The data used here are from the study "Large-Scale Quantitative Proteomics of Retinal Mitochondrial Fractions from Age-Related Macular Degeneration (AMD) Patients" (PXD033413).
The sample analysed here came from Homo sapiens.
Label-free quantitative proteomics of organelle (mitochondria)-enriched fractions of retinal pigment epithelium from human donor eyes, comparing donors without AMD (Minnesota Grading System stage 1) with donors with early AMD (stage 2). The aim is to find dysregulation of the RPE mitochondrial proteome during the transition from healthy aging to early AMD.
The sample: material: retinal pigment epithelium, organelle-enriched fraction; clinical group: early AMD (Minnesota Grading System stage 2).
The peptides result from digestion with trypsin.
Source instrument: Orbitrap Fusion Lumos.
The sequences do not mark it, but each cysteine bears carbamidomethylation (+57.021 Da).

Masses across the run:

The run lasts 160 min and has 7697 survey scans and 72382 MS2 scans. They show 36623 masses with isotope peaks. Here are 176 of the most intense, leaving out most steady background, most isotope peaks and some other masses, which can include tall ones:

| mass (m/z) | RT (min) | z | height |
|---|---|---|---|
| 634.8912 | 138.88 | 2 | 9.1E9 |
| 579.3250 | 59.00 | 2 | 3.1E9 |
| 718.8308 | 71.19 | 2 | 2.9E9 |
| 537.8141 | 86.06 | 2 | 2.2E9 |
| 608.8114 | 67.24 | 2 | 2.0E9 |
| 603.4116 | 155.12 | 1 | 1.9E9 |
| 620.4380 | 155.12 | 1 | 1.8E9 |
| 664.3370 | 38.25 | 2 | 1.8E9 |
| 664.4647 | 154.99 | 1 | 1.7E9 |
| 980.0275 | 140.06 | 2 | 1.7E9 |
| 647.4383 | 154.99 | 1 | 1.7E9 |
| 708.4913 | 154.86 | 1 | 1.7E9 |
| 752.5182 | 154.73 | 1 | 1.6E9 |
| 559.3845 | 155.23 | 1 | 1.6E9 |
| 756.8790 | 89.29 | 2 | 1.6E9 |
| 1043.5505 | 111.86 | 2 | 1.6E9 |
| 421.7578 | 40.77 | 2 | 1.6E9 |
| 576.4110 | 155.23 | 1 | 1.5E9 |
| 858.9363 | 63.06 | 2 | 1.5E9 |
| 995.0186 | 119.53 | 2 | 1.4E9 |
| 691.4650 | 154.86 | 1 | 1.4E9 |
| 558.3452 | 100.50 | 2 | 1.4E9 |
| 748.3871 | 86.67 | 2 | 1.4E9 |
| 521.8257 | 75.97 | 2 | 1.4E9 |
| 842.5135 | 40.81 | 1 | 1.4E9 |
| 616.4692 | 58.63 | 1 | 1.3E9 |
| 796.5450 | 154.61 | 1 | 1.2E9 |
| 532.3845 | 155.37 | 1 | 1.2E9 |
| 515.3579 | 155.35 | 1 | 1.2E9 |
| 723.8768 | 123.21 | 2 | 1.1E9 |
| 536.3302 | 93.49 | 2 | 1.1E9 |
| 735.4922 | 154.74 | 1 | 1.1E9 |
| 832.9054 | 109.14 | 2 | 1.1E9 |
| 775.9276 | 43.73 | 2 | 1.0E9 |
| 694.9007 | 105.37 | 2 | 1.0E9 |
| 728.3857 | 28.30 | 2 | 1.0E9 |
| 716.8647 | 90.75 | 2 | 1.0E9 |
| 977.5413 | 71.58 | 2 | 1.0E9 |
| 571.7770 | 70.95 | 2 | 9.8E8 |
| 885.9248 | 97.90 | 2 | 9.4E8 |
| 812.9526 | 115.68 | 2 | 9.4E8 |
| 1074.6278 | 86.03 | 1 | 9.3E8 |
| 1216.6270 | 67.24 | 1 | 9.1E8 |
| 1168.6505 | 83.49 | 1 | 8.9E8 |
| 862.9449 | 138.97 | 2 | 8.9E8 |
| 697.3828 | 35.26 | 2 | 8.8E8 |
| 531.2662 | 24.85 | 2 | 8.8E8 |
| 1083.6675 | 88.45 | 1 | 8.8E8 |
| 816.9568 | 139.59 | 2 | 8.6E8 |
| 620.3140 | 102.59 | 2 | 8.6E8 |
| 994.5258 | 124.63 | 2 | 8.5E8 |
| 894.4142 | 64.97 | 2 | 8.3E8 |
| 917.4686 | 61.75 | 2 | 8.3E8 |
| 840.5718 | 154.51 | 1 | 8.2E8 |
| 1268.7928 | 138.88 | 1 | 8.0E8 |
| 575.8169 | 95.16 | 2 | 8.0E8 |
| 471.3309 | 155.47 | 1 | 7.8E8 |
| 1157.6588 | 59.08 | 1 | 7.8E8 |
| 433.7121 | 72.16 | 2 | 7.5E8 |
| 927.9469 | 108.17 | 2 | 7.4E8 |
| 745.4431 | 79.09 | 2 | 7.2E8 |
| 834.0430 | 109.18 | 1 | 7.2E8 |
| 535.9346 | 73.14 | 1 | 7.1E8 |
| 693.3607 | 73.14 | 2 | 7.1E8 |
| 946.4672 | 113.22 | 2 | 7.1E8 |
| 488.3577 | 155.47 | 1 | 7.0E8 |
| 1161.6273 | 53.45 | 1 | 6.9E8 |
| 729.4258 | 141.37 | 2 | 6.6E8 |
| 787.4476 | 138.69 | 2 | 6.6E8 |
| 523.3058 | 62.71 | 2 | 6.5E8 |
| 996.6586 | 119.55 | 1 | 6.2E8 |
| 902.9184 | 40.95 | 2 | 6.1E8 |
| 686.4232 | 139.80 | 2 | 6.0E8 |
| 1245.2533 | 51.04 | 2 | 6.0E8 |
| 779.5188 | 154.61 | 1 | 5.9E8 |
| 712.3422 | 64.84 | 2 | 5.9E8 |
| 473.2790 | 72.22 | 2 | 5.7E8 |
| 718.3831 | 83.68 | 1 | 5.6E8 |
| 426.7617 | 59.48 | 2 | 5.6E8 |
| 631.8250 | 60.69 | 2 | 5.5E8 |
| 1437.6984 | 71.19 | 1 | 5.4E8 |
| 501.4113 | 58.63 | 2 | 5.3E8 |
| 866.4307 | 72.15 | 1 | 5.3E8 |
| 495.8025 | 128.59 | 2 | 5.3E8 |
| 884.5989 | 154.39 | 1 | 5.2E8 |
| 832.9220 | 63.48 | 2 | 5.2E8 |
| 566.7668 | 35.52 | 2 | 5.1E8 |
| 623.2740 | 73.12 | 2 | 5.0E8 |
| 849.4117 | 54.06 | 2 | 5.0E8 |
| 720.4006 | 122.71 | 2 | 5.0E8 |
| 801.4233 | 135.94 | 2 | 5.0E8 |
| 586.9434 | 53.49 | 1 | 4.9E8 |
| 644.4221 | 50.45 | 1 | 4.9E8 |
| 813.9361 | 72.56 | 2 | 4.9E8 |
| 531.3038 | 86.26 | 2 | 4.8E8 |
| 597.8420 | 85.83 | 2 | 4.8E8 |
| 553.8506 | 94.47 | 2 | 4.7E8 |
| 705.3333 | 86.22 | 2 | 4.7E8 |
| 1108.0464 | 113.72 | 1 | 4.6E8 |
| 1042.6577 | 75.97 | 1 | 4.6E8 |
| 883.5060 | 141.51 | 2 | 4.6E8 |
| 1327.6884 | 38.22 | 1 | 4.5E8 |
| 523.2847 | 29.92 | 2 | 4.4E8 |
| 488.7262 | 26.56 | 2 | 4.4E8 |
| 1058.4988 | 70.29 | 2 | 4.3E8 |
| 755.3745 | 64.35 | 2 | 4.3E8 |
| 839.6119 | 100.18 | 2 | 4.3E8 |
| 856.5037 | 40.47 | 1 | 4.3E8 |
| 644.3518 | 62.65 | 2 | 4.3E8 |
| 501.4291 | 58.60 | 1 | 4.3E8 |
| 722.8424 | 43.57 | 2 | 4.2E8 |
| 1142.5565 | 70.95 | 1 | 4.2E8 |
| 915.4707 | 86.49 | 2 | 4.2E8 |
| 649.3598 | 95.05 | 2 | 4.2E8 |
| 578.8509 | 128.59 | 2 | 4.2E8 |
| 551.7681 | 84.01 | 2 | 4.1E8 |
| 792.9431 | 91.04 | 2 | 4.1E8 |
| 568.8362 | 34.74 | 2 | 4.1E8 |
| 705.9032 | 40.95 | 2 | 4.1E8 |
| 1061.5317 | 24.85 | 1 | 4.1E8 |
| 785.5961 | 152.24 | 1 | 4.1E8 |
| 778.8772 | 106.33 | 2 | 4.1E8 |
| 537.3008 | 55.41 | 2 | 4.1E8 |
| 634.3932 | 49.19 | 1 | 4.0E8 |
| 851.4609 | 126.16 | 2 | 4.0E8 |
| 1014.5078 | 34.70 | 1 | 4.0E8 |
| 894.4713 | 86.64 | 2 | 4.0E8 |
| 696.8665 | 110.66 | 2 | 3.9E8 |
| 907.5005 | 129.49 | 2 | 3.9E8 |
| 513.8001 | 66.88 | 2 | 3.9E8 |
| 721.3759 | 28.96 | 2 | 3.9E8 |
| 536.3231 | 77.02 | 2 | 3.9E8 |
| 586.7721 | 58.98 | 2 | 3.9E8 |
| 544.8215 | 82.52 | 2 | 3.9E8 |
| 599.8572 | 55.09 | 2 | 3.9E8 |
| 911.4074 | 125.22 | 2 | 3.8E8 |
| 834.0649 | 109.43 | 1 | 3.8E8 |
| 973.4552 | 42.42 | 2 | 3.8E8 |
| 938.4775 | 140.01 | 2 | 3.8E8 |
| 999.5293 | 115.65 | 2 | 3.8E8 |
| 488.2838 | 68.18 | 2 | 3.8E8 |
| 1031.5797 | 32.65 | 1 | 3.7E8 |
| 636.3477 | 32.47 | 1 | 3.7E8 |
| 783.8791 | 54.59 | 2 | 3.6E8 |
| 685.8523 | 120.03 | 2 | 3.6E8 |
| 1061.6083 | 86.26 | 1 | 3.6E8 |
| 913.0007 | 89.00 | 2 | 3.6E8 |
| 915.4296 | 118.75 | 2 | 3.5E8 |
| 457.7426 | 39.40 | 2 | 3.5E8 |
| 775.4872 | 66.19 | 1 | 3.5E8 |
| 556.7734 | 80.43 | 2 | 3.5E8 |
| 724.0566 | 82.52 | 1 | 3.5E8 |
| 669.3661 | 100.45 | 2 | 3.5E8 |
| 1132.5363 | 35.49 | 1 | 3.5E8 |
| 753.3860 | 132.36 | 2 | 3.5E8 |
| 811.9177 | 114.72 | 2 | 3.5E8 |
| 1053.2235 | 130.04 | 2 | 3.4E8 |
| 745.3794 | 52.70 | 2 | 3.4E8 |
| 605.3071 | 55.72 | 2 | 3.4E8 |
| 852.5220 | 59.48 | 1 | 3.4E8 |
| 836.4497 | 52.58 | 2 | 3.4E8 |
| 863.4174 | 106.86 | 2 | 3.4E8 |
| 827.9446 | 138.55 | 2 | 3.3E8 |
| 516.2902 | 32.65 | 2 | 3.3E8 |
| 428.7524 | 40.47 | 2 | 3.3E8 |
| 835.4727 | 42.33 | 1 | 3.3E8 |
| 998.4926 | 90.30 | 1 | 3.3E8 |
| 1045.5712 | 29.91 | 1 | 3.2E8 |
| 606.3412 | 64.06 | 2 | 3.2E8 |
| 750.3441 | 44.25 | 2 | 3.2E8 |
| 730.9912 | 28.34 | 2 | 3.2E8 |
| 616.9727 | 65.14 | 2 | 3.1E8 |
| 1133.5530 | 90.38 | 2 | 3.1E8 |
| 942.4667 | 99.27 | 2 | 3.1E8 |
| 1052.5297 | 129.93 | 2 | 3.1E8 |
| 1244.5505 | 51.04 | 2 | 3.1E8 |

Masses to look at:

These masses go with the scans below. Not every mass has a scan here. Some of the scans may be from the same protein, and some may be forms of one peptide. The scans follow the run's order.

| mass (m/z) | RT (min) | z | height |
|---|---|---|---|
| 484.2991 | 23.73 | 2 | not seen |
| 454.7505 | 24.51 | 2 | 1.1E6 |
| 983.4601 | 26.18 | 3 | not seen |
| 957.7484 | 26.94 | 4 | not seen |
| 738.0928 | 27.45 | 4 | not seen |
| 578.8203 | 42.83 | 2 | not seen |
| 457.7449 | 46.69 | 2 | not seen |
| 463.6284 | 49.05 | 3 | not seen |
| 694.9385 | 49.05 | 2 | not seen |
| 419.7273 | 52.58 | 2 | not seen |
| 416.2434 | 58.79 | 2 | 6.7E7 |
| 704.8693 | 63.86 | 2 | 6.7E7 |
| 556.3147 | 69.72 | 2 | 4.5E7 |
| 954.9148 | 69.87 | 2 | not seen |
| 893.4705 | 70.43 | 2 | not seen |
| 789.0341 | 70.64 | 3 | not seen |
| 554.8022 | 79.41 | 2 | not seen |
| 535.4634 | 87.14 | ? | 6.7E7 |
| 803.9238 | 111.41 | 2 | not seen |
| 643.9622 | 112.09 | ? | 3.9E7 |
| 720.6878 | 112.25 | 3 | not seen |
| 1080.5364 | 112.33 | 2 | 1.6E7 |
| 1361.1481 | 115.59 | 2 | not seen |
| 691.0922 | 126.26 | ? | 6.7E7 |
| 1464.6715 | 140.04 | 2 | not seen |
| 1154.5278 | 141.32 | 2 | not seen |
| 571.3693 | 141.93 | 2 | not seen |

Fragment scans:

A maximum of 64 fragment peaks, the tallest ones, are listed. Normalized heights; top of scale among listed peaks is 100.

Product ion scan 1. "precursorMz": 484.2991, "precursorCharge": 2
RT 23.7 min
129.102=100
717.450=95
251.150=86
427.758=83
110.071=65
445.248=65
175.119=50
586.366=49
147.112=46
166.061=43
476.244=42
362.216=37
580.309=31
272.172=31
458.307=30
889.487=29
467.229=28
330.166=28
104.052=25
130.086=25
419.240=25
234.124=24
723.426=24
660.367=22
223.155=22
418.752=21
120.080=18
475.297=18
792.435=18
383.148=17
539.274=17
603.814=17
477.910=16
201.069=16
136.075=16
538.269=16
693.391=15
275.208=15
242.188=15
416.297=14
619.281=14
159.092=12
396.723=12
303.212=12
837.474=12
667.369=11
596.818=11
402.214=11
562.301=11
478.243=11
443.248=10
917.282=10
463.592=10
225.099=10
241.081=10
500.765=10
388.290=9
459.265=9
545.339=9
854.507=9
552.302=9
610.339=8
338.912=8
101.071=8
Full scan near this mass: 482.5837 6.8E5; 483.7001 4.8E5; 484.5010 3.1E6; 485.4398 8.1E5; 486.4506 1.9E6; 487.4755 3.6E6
Likeliest peptide: IHSEILKK
How sure: 99%
From: Glycogen phosphorylase, muscle form (PYGM, P11217)
Ion assignments: {"110.07": "H immonium", "129.10": "y1-18", "130.09": "y1-17", "147.11": "y1", "223.16": "a2", "251.15": "b2", "275.21": "y2", "330.17": "int(SEI)", "388.29": "y3", "418.75": "y7-18(2+)", "419.24": "y7-17(2+)", "427.76": "y7(2+)", "443.25": "int(SEIL)", "467.23": "b4", "475.30": "precursor-18(2+)", "562.30": "b5-18", "580.31": "b5", "693.39": "b6", "717.45": "y6", "837.47": "y7-17", "854.51": "y7"}

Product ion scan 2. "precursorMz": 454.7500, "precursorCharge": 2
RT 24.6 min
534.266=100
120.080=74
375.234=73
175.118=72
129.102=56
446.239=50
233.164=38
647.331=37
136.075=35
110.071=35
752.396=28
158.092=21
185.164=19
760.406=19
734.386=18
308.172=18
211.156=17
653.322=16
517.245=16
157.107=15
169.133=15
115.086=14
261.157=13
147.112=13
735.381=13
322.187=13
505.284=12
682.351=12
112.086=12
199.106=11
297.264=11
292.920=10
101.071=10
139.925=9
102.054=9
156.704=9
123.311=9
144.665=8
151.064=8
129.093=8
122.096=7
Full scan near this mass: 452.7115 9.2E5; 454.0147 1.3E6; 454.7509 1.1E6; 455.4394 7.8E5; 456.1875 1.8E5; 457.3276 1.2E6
Likeliest peptide: RVYDISR
How sure: 95%
From: Fatty acid desaturase 3 (FADS3, Q9Y5Q0)
Ion assignments: {"112.09": "R-17 immonium", "136.08": "Y immonium", "157.11": "y1-18", "158.09": "y1-17", "175.12": "y1", "375.23": "y3", "446.24": "precursor-17(2+)", "517.25": "b4-17", "534.27": "b4", "653.32": "y5", "734.39": "b6", "752.40": "y6"}

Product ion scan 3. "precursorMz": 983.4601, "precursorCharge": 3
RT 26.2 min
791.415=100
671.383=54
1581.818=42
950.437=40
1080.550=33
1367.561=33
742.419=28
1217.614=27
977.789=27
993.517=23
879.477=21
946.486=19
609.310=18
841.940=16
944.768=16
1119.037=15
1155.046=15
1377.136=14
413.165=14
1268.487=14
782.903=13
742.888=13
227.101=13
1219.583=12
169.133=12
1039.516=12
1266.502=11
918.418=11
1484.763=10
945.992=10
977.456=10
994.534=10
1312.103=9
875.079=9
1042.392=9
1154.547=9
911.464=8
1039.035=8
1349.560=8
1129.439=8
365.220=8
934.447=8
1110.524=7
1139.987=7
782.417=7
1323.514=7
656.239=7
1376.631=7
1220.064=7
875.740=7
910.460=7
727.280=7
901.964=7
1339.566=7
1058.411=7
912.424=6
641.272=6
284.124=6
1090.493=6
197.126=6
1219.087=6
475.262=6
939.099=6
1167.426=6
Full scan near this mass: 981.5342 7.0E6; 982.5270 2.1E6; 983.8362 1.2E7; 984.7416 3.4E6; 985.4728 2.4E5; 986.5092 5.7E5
Likeliest peptide: VPEGEEACGEAHTPPAVHSNHAPVTQAR
How sure: 99%
From: Vasorin (VASN, Q6EMK4)
Ion assignments: {"169.13": "a2", "197.13": "b2", "227.10": "int(PE)", "284.12": "int(PEG)", "365.22": "int(PPAV)", "413.17": "int(PEGE)", "475.26": "y4", "609.31": "y11(2+)", "641.27": "b6", "671.38": "y6", "742.42": "y7", "742.89": "y14(2+)", "782.42": "y15-18(2+)", "782.90": "y15-17(2+)", "791.42": "y15(2+)", "841.94": "y16(2+)", "879.48": "y8", "901.96": "y17-17(2+)", "910.46": "y17(2+)", "945.99": "y18(2+)", "946.49": "y18(2+)+i", "950.44": "y27(3+)", "977.46": "precursor-18(3+)", "977.79": "precursor-17(3+)", "993.52": "y9", "1039.04": "y20(2+)", "1058.41": "b10", "1080.55": "y10", "1110.52": "y21-17(2+)", "1119.04": "y21(2+)", "1129.44": "b11", "1154.55": "y22(2+)", "1155.05": "y22(2+)+i", "1217.61": "y11", "1219.09": "y23(2+)", "1219.58": "y23(2+)+i", "1266.50": "b12", "1312.10": "y25(2+)", "1349.56": "b13-18", "1367.56": "b13", "1376.63": "y26(2+)", "1377.14": "y26(2+)+i", "1484.76": "y14", "1581.82": "y15"}

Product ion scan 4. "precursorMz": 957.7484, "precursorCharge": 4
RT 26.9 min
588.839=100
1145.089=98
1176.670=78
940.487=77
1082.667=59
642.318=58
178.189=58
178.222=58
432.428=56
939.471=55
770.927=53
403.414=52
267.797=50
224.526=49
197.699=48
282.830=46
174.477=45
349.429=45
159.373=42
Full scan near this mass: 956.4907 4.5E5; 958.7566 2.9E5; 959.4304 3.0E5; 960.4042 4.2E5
Likeliest peptide: KPAPAPPKPGNPPPGHPGGQSSSGTSQHPPSLSPKPPTR selected as M+1
How sure: 60%
From: Rho GTPase-activating protein 17 (ARHGAP17, Q68EM7), if the peptide is right
Ion assignments: {"588.84": "y11(2+)", "770.93": "b16(2+)", "940.49": "b20(2+)", "1176.67": "y11"}

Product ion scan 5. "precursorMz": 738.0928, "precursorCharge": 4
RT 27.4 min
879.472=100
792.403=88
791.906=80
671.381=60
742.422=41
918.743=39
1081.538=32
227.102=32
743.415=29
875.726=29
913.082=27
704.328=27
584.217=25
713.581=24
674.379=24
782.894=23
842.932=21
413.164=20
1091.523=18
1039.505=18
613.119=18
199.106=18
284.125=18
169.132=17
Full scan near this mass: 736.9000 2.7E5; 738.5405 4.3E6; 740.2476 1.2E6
Against scan 3, the neutral mass is about 0.98 Da heavier. The peaks in common include scan 3's y6, y7 and y8. Shifted by that mass, divided by the ion's charge: scan 3's y10 to 1081.54, y15(2+) to 791.91, y20(2+) to 1039.51.
Likeliest peptide: VPEGEEACGEAHTPPAVHSN(+0.98)HAPVTQAR
How sure: 55%
From: Vasorin (VASN, Q6EMK4), if the peptide is right
Ion assignments: {"169.13": "a2", "199.11": "int(TP)", "227.10": "int(PE)", "284.13": "int(PEG)", "413.16": "int(PEGE)", "671.38": "y6", "742.42": "y7", "782.89": "y15-18(2+)", "791.91": "y15(2+)", "792.40": "y15(2+)+i", "879.47": "y8", "1039.51": "y20(2+)", "1081.54": "y10"}

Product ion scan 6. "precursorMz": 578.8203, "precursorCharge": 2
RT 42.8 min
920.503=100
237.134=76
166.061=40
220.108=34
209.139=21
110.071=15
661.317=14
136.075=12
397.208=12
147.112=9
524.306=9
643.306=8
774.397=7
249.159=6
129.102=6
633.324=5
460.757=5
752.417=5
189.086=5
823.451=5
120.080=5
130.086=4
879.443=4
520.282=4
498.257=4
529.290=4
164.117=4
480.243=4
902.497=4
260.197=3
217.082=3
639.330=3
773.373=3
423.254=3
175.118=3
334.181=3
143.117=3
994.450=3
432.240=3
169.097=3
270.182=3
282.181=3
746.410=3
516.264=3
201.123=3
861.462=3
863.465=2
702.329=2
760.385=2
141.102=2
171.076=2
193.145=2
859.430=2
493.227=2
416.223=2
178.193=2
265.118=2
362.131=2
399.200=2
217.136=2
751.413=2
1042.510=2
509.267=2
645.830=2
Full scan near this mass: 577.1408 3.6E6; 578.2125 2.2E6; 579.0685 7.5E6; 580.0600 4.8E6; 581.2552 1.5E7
Likeliest peptide: VHPALDTYIK
How sure: 99%
From: Testis-expressed protein 264 (TEX264, Q9Y6I9)
Ion assignments: {"110.07": "H immonium", "129.10": "y1-18", "130.09": "y1-17", "136.08": "Y immonium", "141.10": "int(PA-28)", "147.11": "y1", "169.10": "int(PA)", "189.09": "int(DT-28)", "209.14": "a2", "217.08": "int(DT)", "237.13": "b2", "260.20": "y2", "265.12": "int(TY)", "282.18": "int(PAL)", "334.18": "b3", "397.21": "int(PALD)", "423.25": "y3", "460.76": "y8(2+)", "493.23": "int(LDTY)", "498.26": "int(PALDT)", "520.28": "y9-18(2+)", "524.31": "y4", "529.29": "y9(2+)", "633.32": "b6", "639.33": "y5", "661.32": "int(PALDTY)", "752.42": "y6", "823.45": "y7", "879.44": "b8-18", "902.50": "y8-18", "920.50": "y8"}

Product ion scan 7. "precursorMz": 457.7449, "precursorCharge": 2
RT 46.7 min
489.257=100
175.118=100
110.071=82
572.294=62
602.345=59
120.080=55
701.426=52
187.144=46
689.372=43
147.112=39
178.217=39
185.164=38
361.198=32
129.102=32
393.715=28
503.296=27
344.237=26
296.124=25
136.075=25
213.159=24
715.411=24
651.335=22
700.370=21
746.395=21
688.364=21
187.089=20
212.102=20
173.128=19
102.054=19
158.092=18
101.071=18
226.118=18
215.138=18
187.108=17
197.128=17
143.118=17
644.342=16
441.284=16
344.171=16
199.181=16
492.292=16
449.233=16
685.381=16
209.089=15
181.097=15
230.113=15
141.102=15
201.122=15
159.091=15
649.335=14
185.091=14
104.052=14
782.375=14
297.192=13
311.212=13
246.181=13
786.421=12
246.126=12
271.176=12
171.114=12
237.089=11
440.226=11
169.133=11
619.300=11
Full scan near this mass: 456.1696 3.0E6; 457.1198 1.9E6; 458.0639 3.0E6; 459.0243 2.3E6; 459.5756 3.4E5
Likeliest peptide: GATLNPWR
How sure: 98%
From: NLR family member X1 (NLRX1, Q86UT6)
Ion assignments: {"101.07": "a2", "158.09": "y1-17", "159.09": "W immonium", "175.12": "y1", "212.10": "b3-18", "230.11": "b3", "344.17": "y2-17", "361.20": "y2", "393.72": "y6(2+)", "449.23": "precursor-17(2+)", "572.29": "y4", "685.38": "y5", "786.42": "y6"}

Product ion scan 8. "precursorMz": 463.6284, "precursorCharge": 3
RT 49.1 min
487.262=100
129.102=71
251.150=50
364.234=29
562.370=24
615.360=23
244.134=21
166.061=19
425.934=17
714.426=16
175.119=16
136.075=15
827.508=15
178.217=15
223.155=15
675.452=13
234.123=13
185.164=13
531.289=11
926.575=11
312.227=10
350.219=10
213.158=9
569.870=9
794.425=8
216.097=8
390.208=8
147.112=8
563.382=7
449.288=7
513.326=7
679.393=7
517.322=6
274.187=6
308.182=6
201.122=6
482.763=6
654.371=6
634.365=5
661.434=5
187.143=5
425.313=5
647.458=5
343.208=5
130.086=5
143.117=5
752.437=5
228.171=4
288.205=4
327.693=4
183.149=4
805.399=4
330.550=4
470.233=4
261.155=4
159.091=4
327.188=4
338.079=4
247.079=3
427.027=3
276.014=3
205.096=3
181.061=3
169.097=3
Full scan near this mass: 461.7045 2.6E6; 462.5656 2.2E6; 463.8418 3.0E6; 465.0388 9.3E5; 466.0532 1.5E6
Likeliest peptide: IHLVVLVKPSGAR
How sure: 99%
From: Coxsackievirus and adenovirus receptor (CXADR, P78310)
Ion assignments: {"175.12": "y1", "185.16": "int(LV-28)", "213.16": "int(LV)", "216.10": "int(SGA)", "223.16": "a2", "228.17": "int(VK)", "244.13": "y5(2+)", "251.15": "b2", "308.18": "y6(2+)", "312.23": "int(LVV)", "350.22": "int(HLV)", "364.23": "b3", "390.21": "y4", "425.31": "int(LVVL)", "425.93": "y12(3+)", "449.29": "int(HLVV)", "470.23": "y5-17", "487.26": "y5", "513.33": "y10(2+)", "562.37": "b5", "569.87": "y11(2+)", "615.36": "y6", "647.46": "a6", "675.45": "b6", "714.43": "y7", "827.51": "y8", "926.58": "y9"}

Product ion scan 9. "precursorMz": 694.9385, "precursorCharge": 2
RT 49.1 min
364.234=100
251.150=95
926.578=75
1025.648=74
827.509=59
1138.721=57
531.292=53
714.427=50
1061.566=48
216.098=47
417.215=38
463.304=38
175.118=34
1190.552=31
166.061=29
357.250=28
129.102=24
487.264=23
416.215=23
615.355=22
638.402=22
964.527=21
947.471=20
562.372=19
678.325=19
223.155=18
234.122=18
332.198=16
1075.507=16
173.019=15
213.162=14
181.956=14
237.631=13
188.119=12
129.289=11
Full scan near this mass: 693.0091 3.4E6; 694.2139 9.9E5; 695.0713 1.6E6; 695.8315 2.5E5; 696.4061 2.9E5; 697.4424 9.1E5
The same neutral mass as scan 8, in a different charge state and at about the same time. Shared peaks include that scan's b3, b5, y1, y5, y6, y7, y8 and y9.
Likeliest peptide: IHLVVLVKPSGAR
How sure: 99%
From: Coxsackievirus and adenovirus receptor (CXADR, P78310)
Ion assignments: {"175.12": "y1", "213.16": "int(LV)", "216.10": "int(SGA)", "223.16": "a2", "251.15": "b2", "364.23": "b3", "463.30": "b4", "487.26": "y5", "562.37": "b5", "615.36": "y6", "638.40": "y12(2+)", "714.43": "y7", "827.51": "y8", "926.58": "y9", "1025.65": "y10", "1138.72": "y11"}

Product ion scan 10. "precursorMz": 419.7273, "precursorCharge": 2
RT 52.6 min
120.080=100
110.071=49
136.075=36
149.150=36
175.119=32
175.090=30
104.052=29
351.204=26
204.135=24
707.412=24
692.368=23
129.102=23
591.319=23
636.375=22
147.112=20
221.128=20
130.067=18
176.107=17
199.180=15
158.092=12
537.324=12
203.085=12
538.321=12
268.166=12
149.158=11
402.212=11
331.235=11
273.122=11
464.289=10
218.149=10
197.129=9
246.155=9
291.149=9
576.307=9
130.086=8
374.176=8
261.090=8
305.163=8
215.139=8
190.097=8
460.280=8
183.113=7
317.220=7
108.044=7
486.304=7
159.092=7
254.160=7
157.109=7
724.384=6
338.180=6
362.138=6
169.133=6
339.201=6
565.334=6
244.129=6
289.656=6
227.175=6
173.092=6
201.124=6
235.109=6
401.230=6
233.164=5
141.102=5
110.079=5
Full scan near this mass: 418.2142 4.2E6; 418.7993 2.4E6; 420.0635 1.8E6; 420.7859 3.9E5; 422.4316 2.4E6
Likeliest peptide: MAATLFGK
How sure: 99%
From: Regulator of microtubule dynamics protein 2 (RMDN2, Q96LZ7)
Ion assignments: {"104.05": "M immonium", "120.08": "F immonium", "129.10": "y1-18", "130.09": "y1-17", "147.11": "y1", "175.09": "a2", "203.09": "b2", "204.14": "y2", "244.13": "int(AAT)", "351.20": "y3", "464.29": "y4", "565.33": "y5", "636.38": "y6", "707.41": "y7"}

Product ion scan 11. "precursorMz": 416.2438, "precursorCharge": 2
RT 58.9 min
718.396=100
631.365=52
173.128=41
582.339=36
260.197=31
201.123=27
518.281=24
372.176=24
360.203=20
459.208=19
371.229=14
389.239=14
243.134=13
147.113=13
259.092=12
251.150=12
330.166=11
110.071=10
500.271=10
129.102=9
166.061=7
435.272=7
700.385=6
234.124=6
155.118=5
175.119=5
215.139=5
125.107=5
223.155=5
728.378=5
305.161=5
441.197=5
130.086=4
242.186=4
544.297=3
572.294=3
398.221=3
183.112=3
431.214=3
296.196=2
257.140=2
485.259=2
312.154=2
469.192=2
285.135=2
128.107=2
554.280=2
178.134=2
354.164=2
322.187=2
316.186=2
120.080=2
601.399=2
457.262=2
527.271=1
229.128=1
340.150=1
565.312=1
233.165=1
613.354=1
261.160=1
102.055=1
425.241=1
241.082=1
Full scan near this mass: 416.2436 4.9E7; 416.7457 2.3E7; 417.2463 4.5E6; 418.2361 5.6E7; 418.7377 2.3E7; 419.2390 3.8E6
Likeliest peptide: LSLEELK
How sure: 99%
From: Organic anion transporter 3 (SLC22A8, Q8TCC7)
Ion assignments: {"102.06": "E immonium", "129.10": "y1-18", "130.09": "y1-17", "147.11": "y1", "173.13": "a2", "183.11": "b2-18", "201.12": "b2", "215.14": "int(LE-28)", "241.08": "int(EE-18)", "242.19": "y2-18", "243.13": "int(LE)", "259.09": "int(EE)", "260.20": "y2", "296.20": "b3-18", "312.15": "int(SLE-18)", "316.19": "y5(2+)", "330.17": "int(SLE)", "354.16": "int(LEE-18)", "371.23": "y3-18", "372.18": "int(LEE)", "389.24": "y3", "425.24": "b4-18", "459.21": "int(SLEE)", "485.26": "int(LEEL)", "500.27": "y4-18", "518.28": "y4", "544.30": "a5", "554.28": "b5-18", "572.29": "b5", "613.35": "y5-18", "631.37": "y5", "700.39": "y6-18", "718.40": "y6"}

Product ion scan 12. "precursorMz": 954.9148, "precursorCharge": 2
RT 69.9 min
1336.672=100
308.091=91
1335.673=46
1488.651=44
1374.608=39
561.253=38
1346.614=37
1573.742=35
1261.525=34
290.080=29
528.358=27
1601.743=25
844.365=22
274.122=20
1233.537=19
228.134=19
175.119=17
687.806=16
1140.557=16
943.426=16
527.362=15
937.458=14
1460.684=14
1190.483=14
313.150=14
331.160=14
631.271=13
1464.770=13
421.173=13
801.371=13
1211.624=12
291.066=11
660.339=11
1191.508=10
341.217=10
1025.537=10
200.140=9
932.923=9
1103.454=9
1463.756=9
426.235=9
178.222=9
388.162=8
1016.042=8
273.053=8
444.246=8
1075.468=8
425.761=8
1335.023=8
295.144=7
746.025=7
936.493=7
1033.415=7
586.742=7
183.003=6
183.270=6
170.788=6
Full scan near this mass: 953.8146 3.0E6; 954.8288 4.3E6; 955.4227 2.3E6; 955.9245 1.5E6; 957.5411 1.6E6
Likeliest peptide: GEMSRPGEVCSALNLCE
How sure: 99%
From: Prosaposin (PSAP, P07602)
Ion assignments: {"200.14": "int(LN-28)", "228.13": "int(LN)", "274.12": "int(LC)", "290.08": "y2-18", "308.09": "y2", "341.22": "int(LNL)", "388.16": "int(NLC)", "421.17": "y3", "586.74": "b11-18(2+)", "631.27": "b12(2+)", "687.81": "b13(2+)", "801.37": "b15(2+)", "844.37": "b8", "943.43": "b9", "1075.47": "a10", "1103.45": "b10", "1190.48": "b11", "1233.54": "y11-18", "1261.53": "b12", "1346.61": "a13", "1374.61": "b13", "1488.65": "b14", "1573.74": "a15", "1601.74": "b15"}

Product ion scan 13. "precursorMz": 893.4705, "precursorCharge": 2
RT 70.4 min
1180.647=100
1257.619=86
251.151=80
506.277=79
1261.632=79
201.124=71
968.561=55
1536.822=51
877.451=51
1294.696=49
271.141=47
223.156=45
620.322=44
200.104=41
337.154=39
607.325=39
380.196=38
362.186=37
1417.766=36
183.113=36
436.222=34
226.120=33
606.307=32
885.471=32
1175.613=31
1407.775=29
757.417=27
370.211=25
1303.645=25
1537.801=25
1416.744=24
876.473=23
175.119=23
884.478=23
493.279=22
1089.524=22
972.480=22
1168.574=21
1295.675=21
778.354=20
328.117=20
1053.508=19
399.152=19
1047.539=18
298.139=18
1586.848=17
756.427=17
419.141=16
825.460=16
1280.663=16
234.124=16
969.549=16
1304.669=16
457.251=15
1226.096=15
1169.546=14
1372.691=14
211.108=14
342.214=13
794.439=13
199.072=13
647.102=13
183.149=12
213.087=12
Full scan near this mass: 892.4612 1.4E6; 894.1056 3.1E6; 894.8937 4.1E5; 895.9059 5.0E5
Likeliest peptide: AQAVLQQYQHLPSFR
How sure: 99%
From: Vacuolar protein sorting-associated protein 51 homolog (VPS51, Q9UID3)
Ion assignments: {"175.12": "y1", "200.10": "b2", "271.14": "b3", "342.21": "a4", "370.21": "b4", "506.28": "y4", "756.43": "y6", "884.48": "y7", "1047.54": "y8", "1175.61": "y9", "1280.66": "b11", "1303.65": "y10", "1416.74": "y11", "1586.85": "y13"}

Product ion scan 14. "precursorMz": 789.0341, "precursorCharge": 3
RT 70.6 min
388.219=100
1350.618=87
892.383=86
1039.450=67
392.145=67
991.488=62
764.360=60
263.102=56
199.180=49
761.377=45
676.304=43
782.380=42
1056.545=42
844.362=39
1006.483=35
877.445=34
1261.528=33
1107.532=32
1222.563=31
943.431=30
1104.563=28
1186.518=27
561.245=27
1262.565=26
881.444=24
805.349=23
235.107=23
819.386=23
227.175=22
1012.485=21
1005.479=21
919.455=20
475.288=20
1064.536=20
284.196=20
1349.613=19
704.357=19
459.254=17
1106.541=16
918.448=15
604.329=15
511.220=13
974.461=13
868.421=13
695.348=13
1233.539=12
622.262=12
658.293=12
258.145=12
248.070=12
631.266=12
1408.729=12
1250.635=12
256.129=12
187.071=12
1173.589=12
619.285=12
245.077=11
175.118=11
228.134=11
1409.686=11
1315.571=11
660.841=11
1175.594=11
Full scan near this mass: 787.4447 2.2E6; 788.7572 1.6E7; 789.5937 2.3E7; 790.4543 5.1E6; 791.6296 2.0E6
Relative to scan 12, this peptide measures about 456.27 Da heavier. The peaks in common include scan 12's b8, b9, b12 and b12(2+). Shifted by that mass: scan 12's y2 to 764.36 (y6 here), y3 to 877.45 (y7 here).
Likeliest peptide: GEMSRPGEVCSALNLCESLQK
How sure: 99%
From: Prosaposin (PSAP, P07602)
Ion assignments: {"187.07": "b2", "258.15": "y2-17", "475.29": "y4", "561.25": "b5", "604.33": "y5", "622.26": "b12-18(2+)", "631.27": "b12(2+)", "658.29": "b6", "761.38": "y13(2+)", "764.36": "y6", "844.36": "b8", "877.45": "y7", "943.43": "b9", "974.46": "y8-17", "991.49": "y8", "1104.56": "y9", "1233.54": "a12", "1261.53": "b12"}
Further peaks fit a co-eluting peptide: ILGADTSVDLEETGR, charge 2, m/z 788.39; its peaks: y1 175.12, b2 227.18, b3 284.20, y6 704.36, y7 819.39, y8 918.45, y9 1005.48, y13 1349.61

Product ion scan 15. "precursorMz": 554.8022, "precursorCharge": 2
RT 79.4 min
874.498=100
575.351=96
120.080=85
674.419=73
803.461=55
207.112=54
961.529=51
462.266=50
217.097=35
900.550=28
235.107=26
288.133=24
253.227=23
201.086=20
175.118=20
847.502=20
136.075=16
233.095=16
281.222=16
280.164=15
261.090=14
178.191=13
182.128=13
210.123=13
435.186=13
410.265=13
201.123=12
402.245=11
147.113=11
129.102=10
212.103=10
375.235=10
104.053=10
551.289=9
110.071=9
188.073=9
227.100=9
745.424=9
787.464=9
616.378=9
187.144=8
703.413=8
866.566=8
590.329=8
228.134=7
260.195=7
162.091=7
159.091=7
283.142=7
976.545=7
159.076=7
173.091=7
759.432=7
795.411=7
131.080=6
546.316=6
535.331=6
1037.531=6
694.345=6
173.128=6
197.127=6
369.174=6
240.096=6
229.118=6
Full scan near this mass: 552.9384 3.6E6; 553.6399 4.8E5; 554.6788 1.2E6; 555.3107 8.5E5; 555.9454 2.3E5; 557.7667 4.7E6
Likeliest peptide: FSAEVLSSLR
How sure: 99%
From: NLR family member X1 (NLRX1, Q86UT6)
Ion assignments: {"120.08": "F immonium", "131.08": "int(SA-28)", "159.08": "int(SA)", "173.09": "int(AE-28)", "173.13": "int(LS-28)", "175.12": "y1", "201.09": "int(AE)", "201.12": "int(LS)", "207.11": "a2", "217.10": "b2-18", "229.12": "int(EV)", "235.11": "b2", "288.13": "b3-18", "375.24": "y3", "435.19": "b4", "462.27": "y4", "575.35": "y5", "674.42": "y6", "803.46": "y7", "874.50": "y8", "961.53": "y9"}

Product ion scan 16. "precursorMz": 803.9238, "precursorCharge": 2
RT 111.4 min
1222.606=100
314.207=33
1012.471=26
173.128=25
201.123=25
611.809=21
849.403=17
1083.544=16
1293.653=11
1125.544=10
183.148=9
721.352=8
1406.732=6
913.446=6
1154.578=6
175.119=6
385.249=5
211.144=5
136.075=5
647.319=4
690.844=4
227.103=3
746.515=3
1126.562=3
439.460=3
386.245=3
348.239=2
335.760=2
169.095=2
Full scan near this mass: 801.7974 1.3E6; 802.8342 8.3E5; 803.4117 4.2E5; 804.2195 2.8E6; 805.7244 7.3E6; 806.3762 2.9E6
Likeliest peptide: SILAPLYQCCIIR
How sure: 99%
From: Glycosaminoglycan xylosylkinase (FAM20B, O75063)
Ion assignments: {"136.08": "Y immonium", "173.13": "a2", "175.12": "y1", "183.15": "int(PL-28)", "201.12": "b2", "211.14": "int(PL)", "314.21": "b3", "385.25": "b4", "611.81": "y9(2+)", "647.32": "y10(2+)", "721.35": "y5", "849.40": "y6", "1012.47": "y7", "1125.54": "y8", "1222.61": "y9", "1293.65": "y10", "1406.73": "y11"}

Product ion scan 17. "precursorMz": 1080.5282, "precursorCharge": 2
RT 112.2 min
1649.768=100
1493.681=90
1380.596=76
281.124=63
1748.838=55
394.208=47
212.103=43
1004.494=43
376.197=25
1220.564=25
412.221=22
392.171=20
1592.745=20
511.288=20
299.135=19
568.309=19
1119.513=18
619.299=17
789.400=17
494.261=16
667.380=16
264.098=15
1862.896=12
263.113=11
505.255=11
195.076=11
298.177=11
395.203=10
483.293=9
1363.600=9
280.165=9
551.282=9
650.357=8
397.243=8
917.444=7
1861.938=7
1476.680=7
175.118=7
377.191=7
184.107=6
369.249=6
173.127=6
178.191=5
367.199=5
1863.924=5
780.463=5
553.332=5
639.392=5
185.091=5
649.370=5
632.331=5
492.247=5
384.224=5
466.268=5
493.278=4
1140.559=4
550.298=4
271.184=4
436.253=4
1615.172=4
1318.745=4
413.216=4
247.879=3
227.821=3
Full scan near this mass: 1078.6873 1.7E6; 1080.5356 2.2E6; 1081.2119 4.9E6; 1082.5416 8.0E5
Likeliest peptide: NPSIVGVLCTDSQGLNLGCR
How sure: 99%
From: Ragulator complex protein LAMTOR5 (LAMTOR5, O43504)
Ion assignments: {"175.12": "y1", "184.11": "a2", "185.09": "int(PS)", "195.08": "b2-17", "212.10": "b2", "280.17": "int(PSI-18)", "281.12": "b3-18", "298.18": "int(PSI)", "299.14": "b3", "369.25": "int(IVGV)", "384.22": "a4", "392.17": "y3", "394.21": "b4-18", "397.24": "int(PSIV)", "412.22": "b4", "413.22": "int(QGLN)", "483.29": "a5", "493.28": "b5-18", "494.26": "b5-17", "505.26": "y4", "511.29": "b5", "550.30": "b6-18", "551.28": "b6-17", "553.33": "int(PSIVGV)", "568.31": "b6", "619.30": "y5", "649.37": "b7-18", "650.36": "b7-17", "667.38": "b7", "780.46": "b8", "789.40": "y7", "1004.49": "y9", "1119.51": "y10", "1220.56": "y11", "1380.60": "y12", "1493.68": "y13", "1592.75": "y14", "1649.77": "y15", "1748.84": "y16", "1861.94": "y17"}

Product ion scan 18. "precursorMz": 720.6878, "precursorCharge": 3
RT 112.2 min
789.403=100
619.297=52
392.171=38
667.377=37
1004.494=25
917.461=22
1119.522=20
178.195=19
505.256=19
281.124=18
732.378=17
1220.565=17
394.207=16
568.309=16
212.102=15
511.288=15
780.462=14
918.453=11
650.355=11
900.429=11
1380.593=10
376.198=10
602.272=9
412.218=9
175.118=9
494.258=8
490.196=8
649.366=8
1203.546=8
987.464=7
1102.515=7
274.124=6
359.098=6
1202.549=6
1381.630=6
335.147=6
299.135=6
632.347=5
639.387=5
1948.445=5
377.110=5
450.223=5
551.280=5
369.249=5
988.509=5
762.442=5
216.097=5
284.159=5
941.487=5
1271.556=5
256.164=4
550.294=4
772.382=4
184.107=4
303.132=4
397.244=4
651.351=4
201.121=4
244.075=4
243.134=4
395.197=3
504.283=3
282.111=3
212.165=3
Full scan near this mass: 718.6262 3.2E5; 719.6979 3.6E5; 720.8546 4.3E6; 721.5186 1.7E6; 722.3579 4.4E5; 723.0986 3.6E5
Same neutral mass as scan 17, at another charge and at about the same time. Shared peaks include scan 17's y3, y4, y5, y7, y9, y10, y11 and y12.
Likeliest peptide: NPSIVGVLCTDSQGLNLGCR
How sure: 99%
From: Ragulator complex protein LAMTOR5 (LAMTOR5, O43504)
Ion assignments: {"175.12": "y1", "184.11": "a2", "212.10": "b2", "216.10": "int(SQ)", "256.16": "int(VGV)", "274.12": "int(LC)", "281.12": "b3-18", "282.11": "b3-17", "299.14": "b3", "335.15": "y2", "369.25": "int(IVGV)", "377.11": "int(CTD)", "392.17": "y3", "394.21": "b4-18", "395.20": "b4-17", "397.24": "int(PSIV)", "412.22": "b4", "490.20": "int(LCTD)", "494.26": "b5-17", "505.26": "y4", "511.29": "b5", "550.29": "b6-18", "551.28": "b6-17", "568.31": "b6", "602.27": "y5-17", "619.30": "y5", "649.37": "b7-18", "650.36": "b7-17", "667.38": "b7", "732.38": "y6", "762.44": "b8-18", "772.38": "y7-17", "780.46": "b8", "789.40": "y7", "900.43": "y8-17", "917.46": "y8", "987.46": "y9-17", "1004.49": "y9", "1119.52": "y10", "1202.55": "y11-18", "1203.55": "y11-17", "1220.57": "y11", "1380.59": "y12"}

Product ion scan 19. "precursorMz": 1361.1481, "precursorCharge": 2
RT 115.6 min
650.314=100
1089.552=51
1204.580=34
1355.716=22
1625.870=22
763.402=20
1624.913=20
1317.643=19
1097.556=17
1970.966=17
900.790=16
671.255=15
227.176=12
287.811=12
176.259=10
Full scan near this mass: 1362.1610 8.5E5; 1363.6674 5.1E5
Likeliest peptide: IIESYEGNSYTFIDPTQLPYNEK
How sure: 90%
From: Macrophage colony-stimulating factor 1 receptor (CSF1R, P07333)
Ion assignments: {"227.18": "b2", "650.31": "y5", "763.40": "y6", "1089.55": "y9", "1204.58": "y10", "1317.64": "y11"}

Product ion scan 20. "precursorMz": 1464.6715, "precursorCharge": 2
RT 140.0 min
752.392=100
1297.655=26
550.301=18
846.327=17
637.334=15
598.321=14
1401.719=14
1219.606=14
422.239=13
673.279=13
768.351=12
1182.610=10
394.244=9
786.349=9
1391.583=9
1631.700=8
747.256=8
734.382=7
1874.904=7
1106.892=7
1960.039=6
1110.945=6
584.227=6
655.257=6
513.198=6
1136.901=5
Likeliest peptide: ATEGGGEALPSGSECEVPLMGFPGPGLQSP
How sure: 60%
From: Vasorin (VASN, Q6EMK4), if the peptide is right
Ion assignments: {"422.24": "int(PGPGL)", "550.30": "int(PGPGLQ)", "584.23": "b7-18", "598.32": "y6", "637.33": "y7-18", "655.26": "b8-18", "673.28": "b8", "734.38": "y8-18", "752.39": "y8", "768.35": "b9-18", "786.35": "b9", "1182.61": "y12-18", "1297.66": "y13", "1631.70": "b17"}

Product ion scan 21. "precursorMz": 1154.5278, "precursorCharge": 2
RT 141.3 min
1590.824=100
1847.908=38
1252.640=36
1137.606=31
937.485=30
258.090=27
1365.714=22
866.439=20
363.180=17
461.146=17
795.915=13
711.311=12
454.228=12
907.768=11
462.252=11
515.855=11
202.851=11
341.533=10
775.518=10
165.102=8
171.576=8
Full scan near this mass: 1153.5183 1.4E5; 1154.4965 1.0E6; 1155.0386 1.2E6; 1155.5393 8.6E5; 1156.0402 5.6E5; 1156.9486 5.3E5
Likeliest peptide: none found

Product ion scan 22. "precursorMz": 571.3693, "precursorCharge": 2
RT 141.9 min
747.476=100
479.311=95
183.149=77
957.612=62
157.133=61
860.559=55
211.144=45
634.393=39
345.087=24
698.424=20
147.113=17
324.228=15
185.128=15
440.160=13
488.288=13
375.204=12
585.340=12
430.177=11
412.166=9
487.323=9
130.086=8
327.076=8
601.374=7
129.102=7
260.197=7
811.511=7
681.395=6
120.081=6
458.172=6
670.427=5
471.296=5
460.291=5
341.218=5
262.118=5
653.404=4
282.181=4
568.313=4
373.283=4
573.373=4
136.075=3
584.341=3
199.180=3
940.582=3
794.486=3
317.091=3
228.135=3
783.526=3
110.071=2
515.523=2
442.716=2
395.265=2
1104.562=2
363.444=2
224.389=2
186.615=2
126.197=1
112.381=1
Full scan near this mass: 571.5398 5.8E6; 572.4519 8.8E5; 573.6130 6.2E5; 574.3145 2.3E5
Likeliest peptide: ALPLLFNLIK
How sure: 99%
From: NLR family member X1 (NLRX1, Q86UT6)
Ion assignments: {"120.08": "F immonium", "129.10": "y1-18", "130.09": "y1-17", "147.11": "y1", "157.13": "a2", "183.15": "int(LP-28)", "185.13": "b2", "211.14": "int(LP)", "228.14": "int(NL)", "260.20": "y2", "262.12": "int(FN)", "282.18": "b3", "324.23": "int(LPL)", "341.22": "int(NLI)", "373.28": "y3", "375.20": "int(LFN)", "395.27": "b4", "471.30": "int(PLLF)", "479.31": "y8(2+)", "487.32": "y4", "488.29": "int(LLFN)", "585.34": "int(PLLFN)", "634.39": "y5", "698.42": "int(PLLFNL)", "747.48": "y6", "860.56": "y7", "940.58": "y8-17", "957.61": "y8"}

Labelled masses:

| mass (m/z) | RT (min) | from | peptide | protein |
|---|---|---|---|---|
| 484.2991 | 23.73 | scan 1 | IHSEILKK | PYGM |
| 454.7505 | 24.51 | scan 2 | RVYDISR | FADS3 |
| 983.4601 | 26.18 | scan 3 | VPEGEEACGEAHTPPAVHSNHAPVTQAR | VASN |
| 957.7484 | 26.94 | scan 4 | KPAPAPPKPGNPPPGHPGGQSSSGTSQHPPSLSPKPPTR selected as M+1 (uncertain) | ARHGAP17, if the peptide is right |
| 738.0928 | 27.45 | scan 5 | VPEGEEACGEAHTPPAVHSN(+0.98)HAPVTQAR (uncertain) | VASN, if the peptide is right |
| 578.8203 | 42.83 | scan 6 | VHPALDTYIK | TEX264 |
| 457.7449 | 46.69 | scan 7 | GATLNPWR | NLRX1 |
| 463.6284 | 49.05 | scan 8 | IHLVVLVKPSGAR | CXADR |
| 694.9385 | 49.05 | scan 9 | IHLVVLVKPSGAR | CXADR |
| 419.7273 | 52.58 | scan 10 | MAATLFGK | RMDN2 |
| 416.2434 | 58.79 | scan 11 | LSLEELK | SLC22A8 |
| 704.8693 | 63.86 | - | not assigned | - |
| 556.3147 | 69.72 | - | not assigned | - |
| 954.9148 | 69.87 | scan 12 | GEMSRPGEVCSALNLCE | PSAP |
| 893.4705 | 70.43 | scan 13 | AQAVLQQYQHLPSFR | VPS51 |
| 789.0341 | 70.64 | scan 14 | GEMSRPGEVCSALNLCESLQK | PSAP |
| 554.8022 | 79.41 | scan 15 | FSAEVLSSLR | NLRX1 |
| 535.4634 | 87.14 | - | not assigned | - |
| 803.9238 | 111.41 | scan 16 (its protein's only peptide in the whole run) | SILAPLYQCCIIR | FAM20B (rests on one peptide) |
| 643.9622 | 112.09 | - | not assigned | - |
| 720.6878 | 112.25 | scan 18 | NPSIVGVLCTDSQGLNLGCR | LAMTOR5 |
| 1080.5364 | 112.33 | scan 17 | NPSIVGVLCTDSQGLNLGCR | LAMTOR5 |
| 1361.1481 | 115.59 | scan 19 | IIESYEGNSYTFIDPTQLPYNEK | CSF1R |
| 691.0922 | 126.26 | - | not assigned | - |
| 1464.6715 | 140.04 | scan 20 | ATEGGGEALPSGSECEVPLMGFPGPGLQSP (uncertain) | VASN, if the peptide is right |
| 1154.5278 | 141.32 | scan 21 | not assigned | - |
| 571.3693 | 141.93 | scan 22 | ALPLLFNLIK | NLRX1 |

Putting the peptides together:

- Scans 7, 15 and 22: 3 peptides of NLR family member X1 (NLRX1, Q86UT6). These scans cover residues 548-557, 690-699 and 945-952 of its 975 residues.
- Scans 12 and 14: 2 peptides of Prosaposin (PSAP, P07602). These scans cover residues 123-143 of its 524 residues.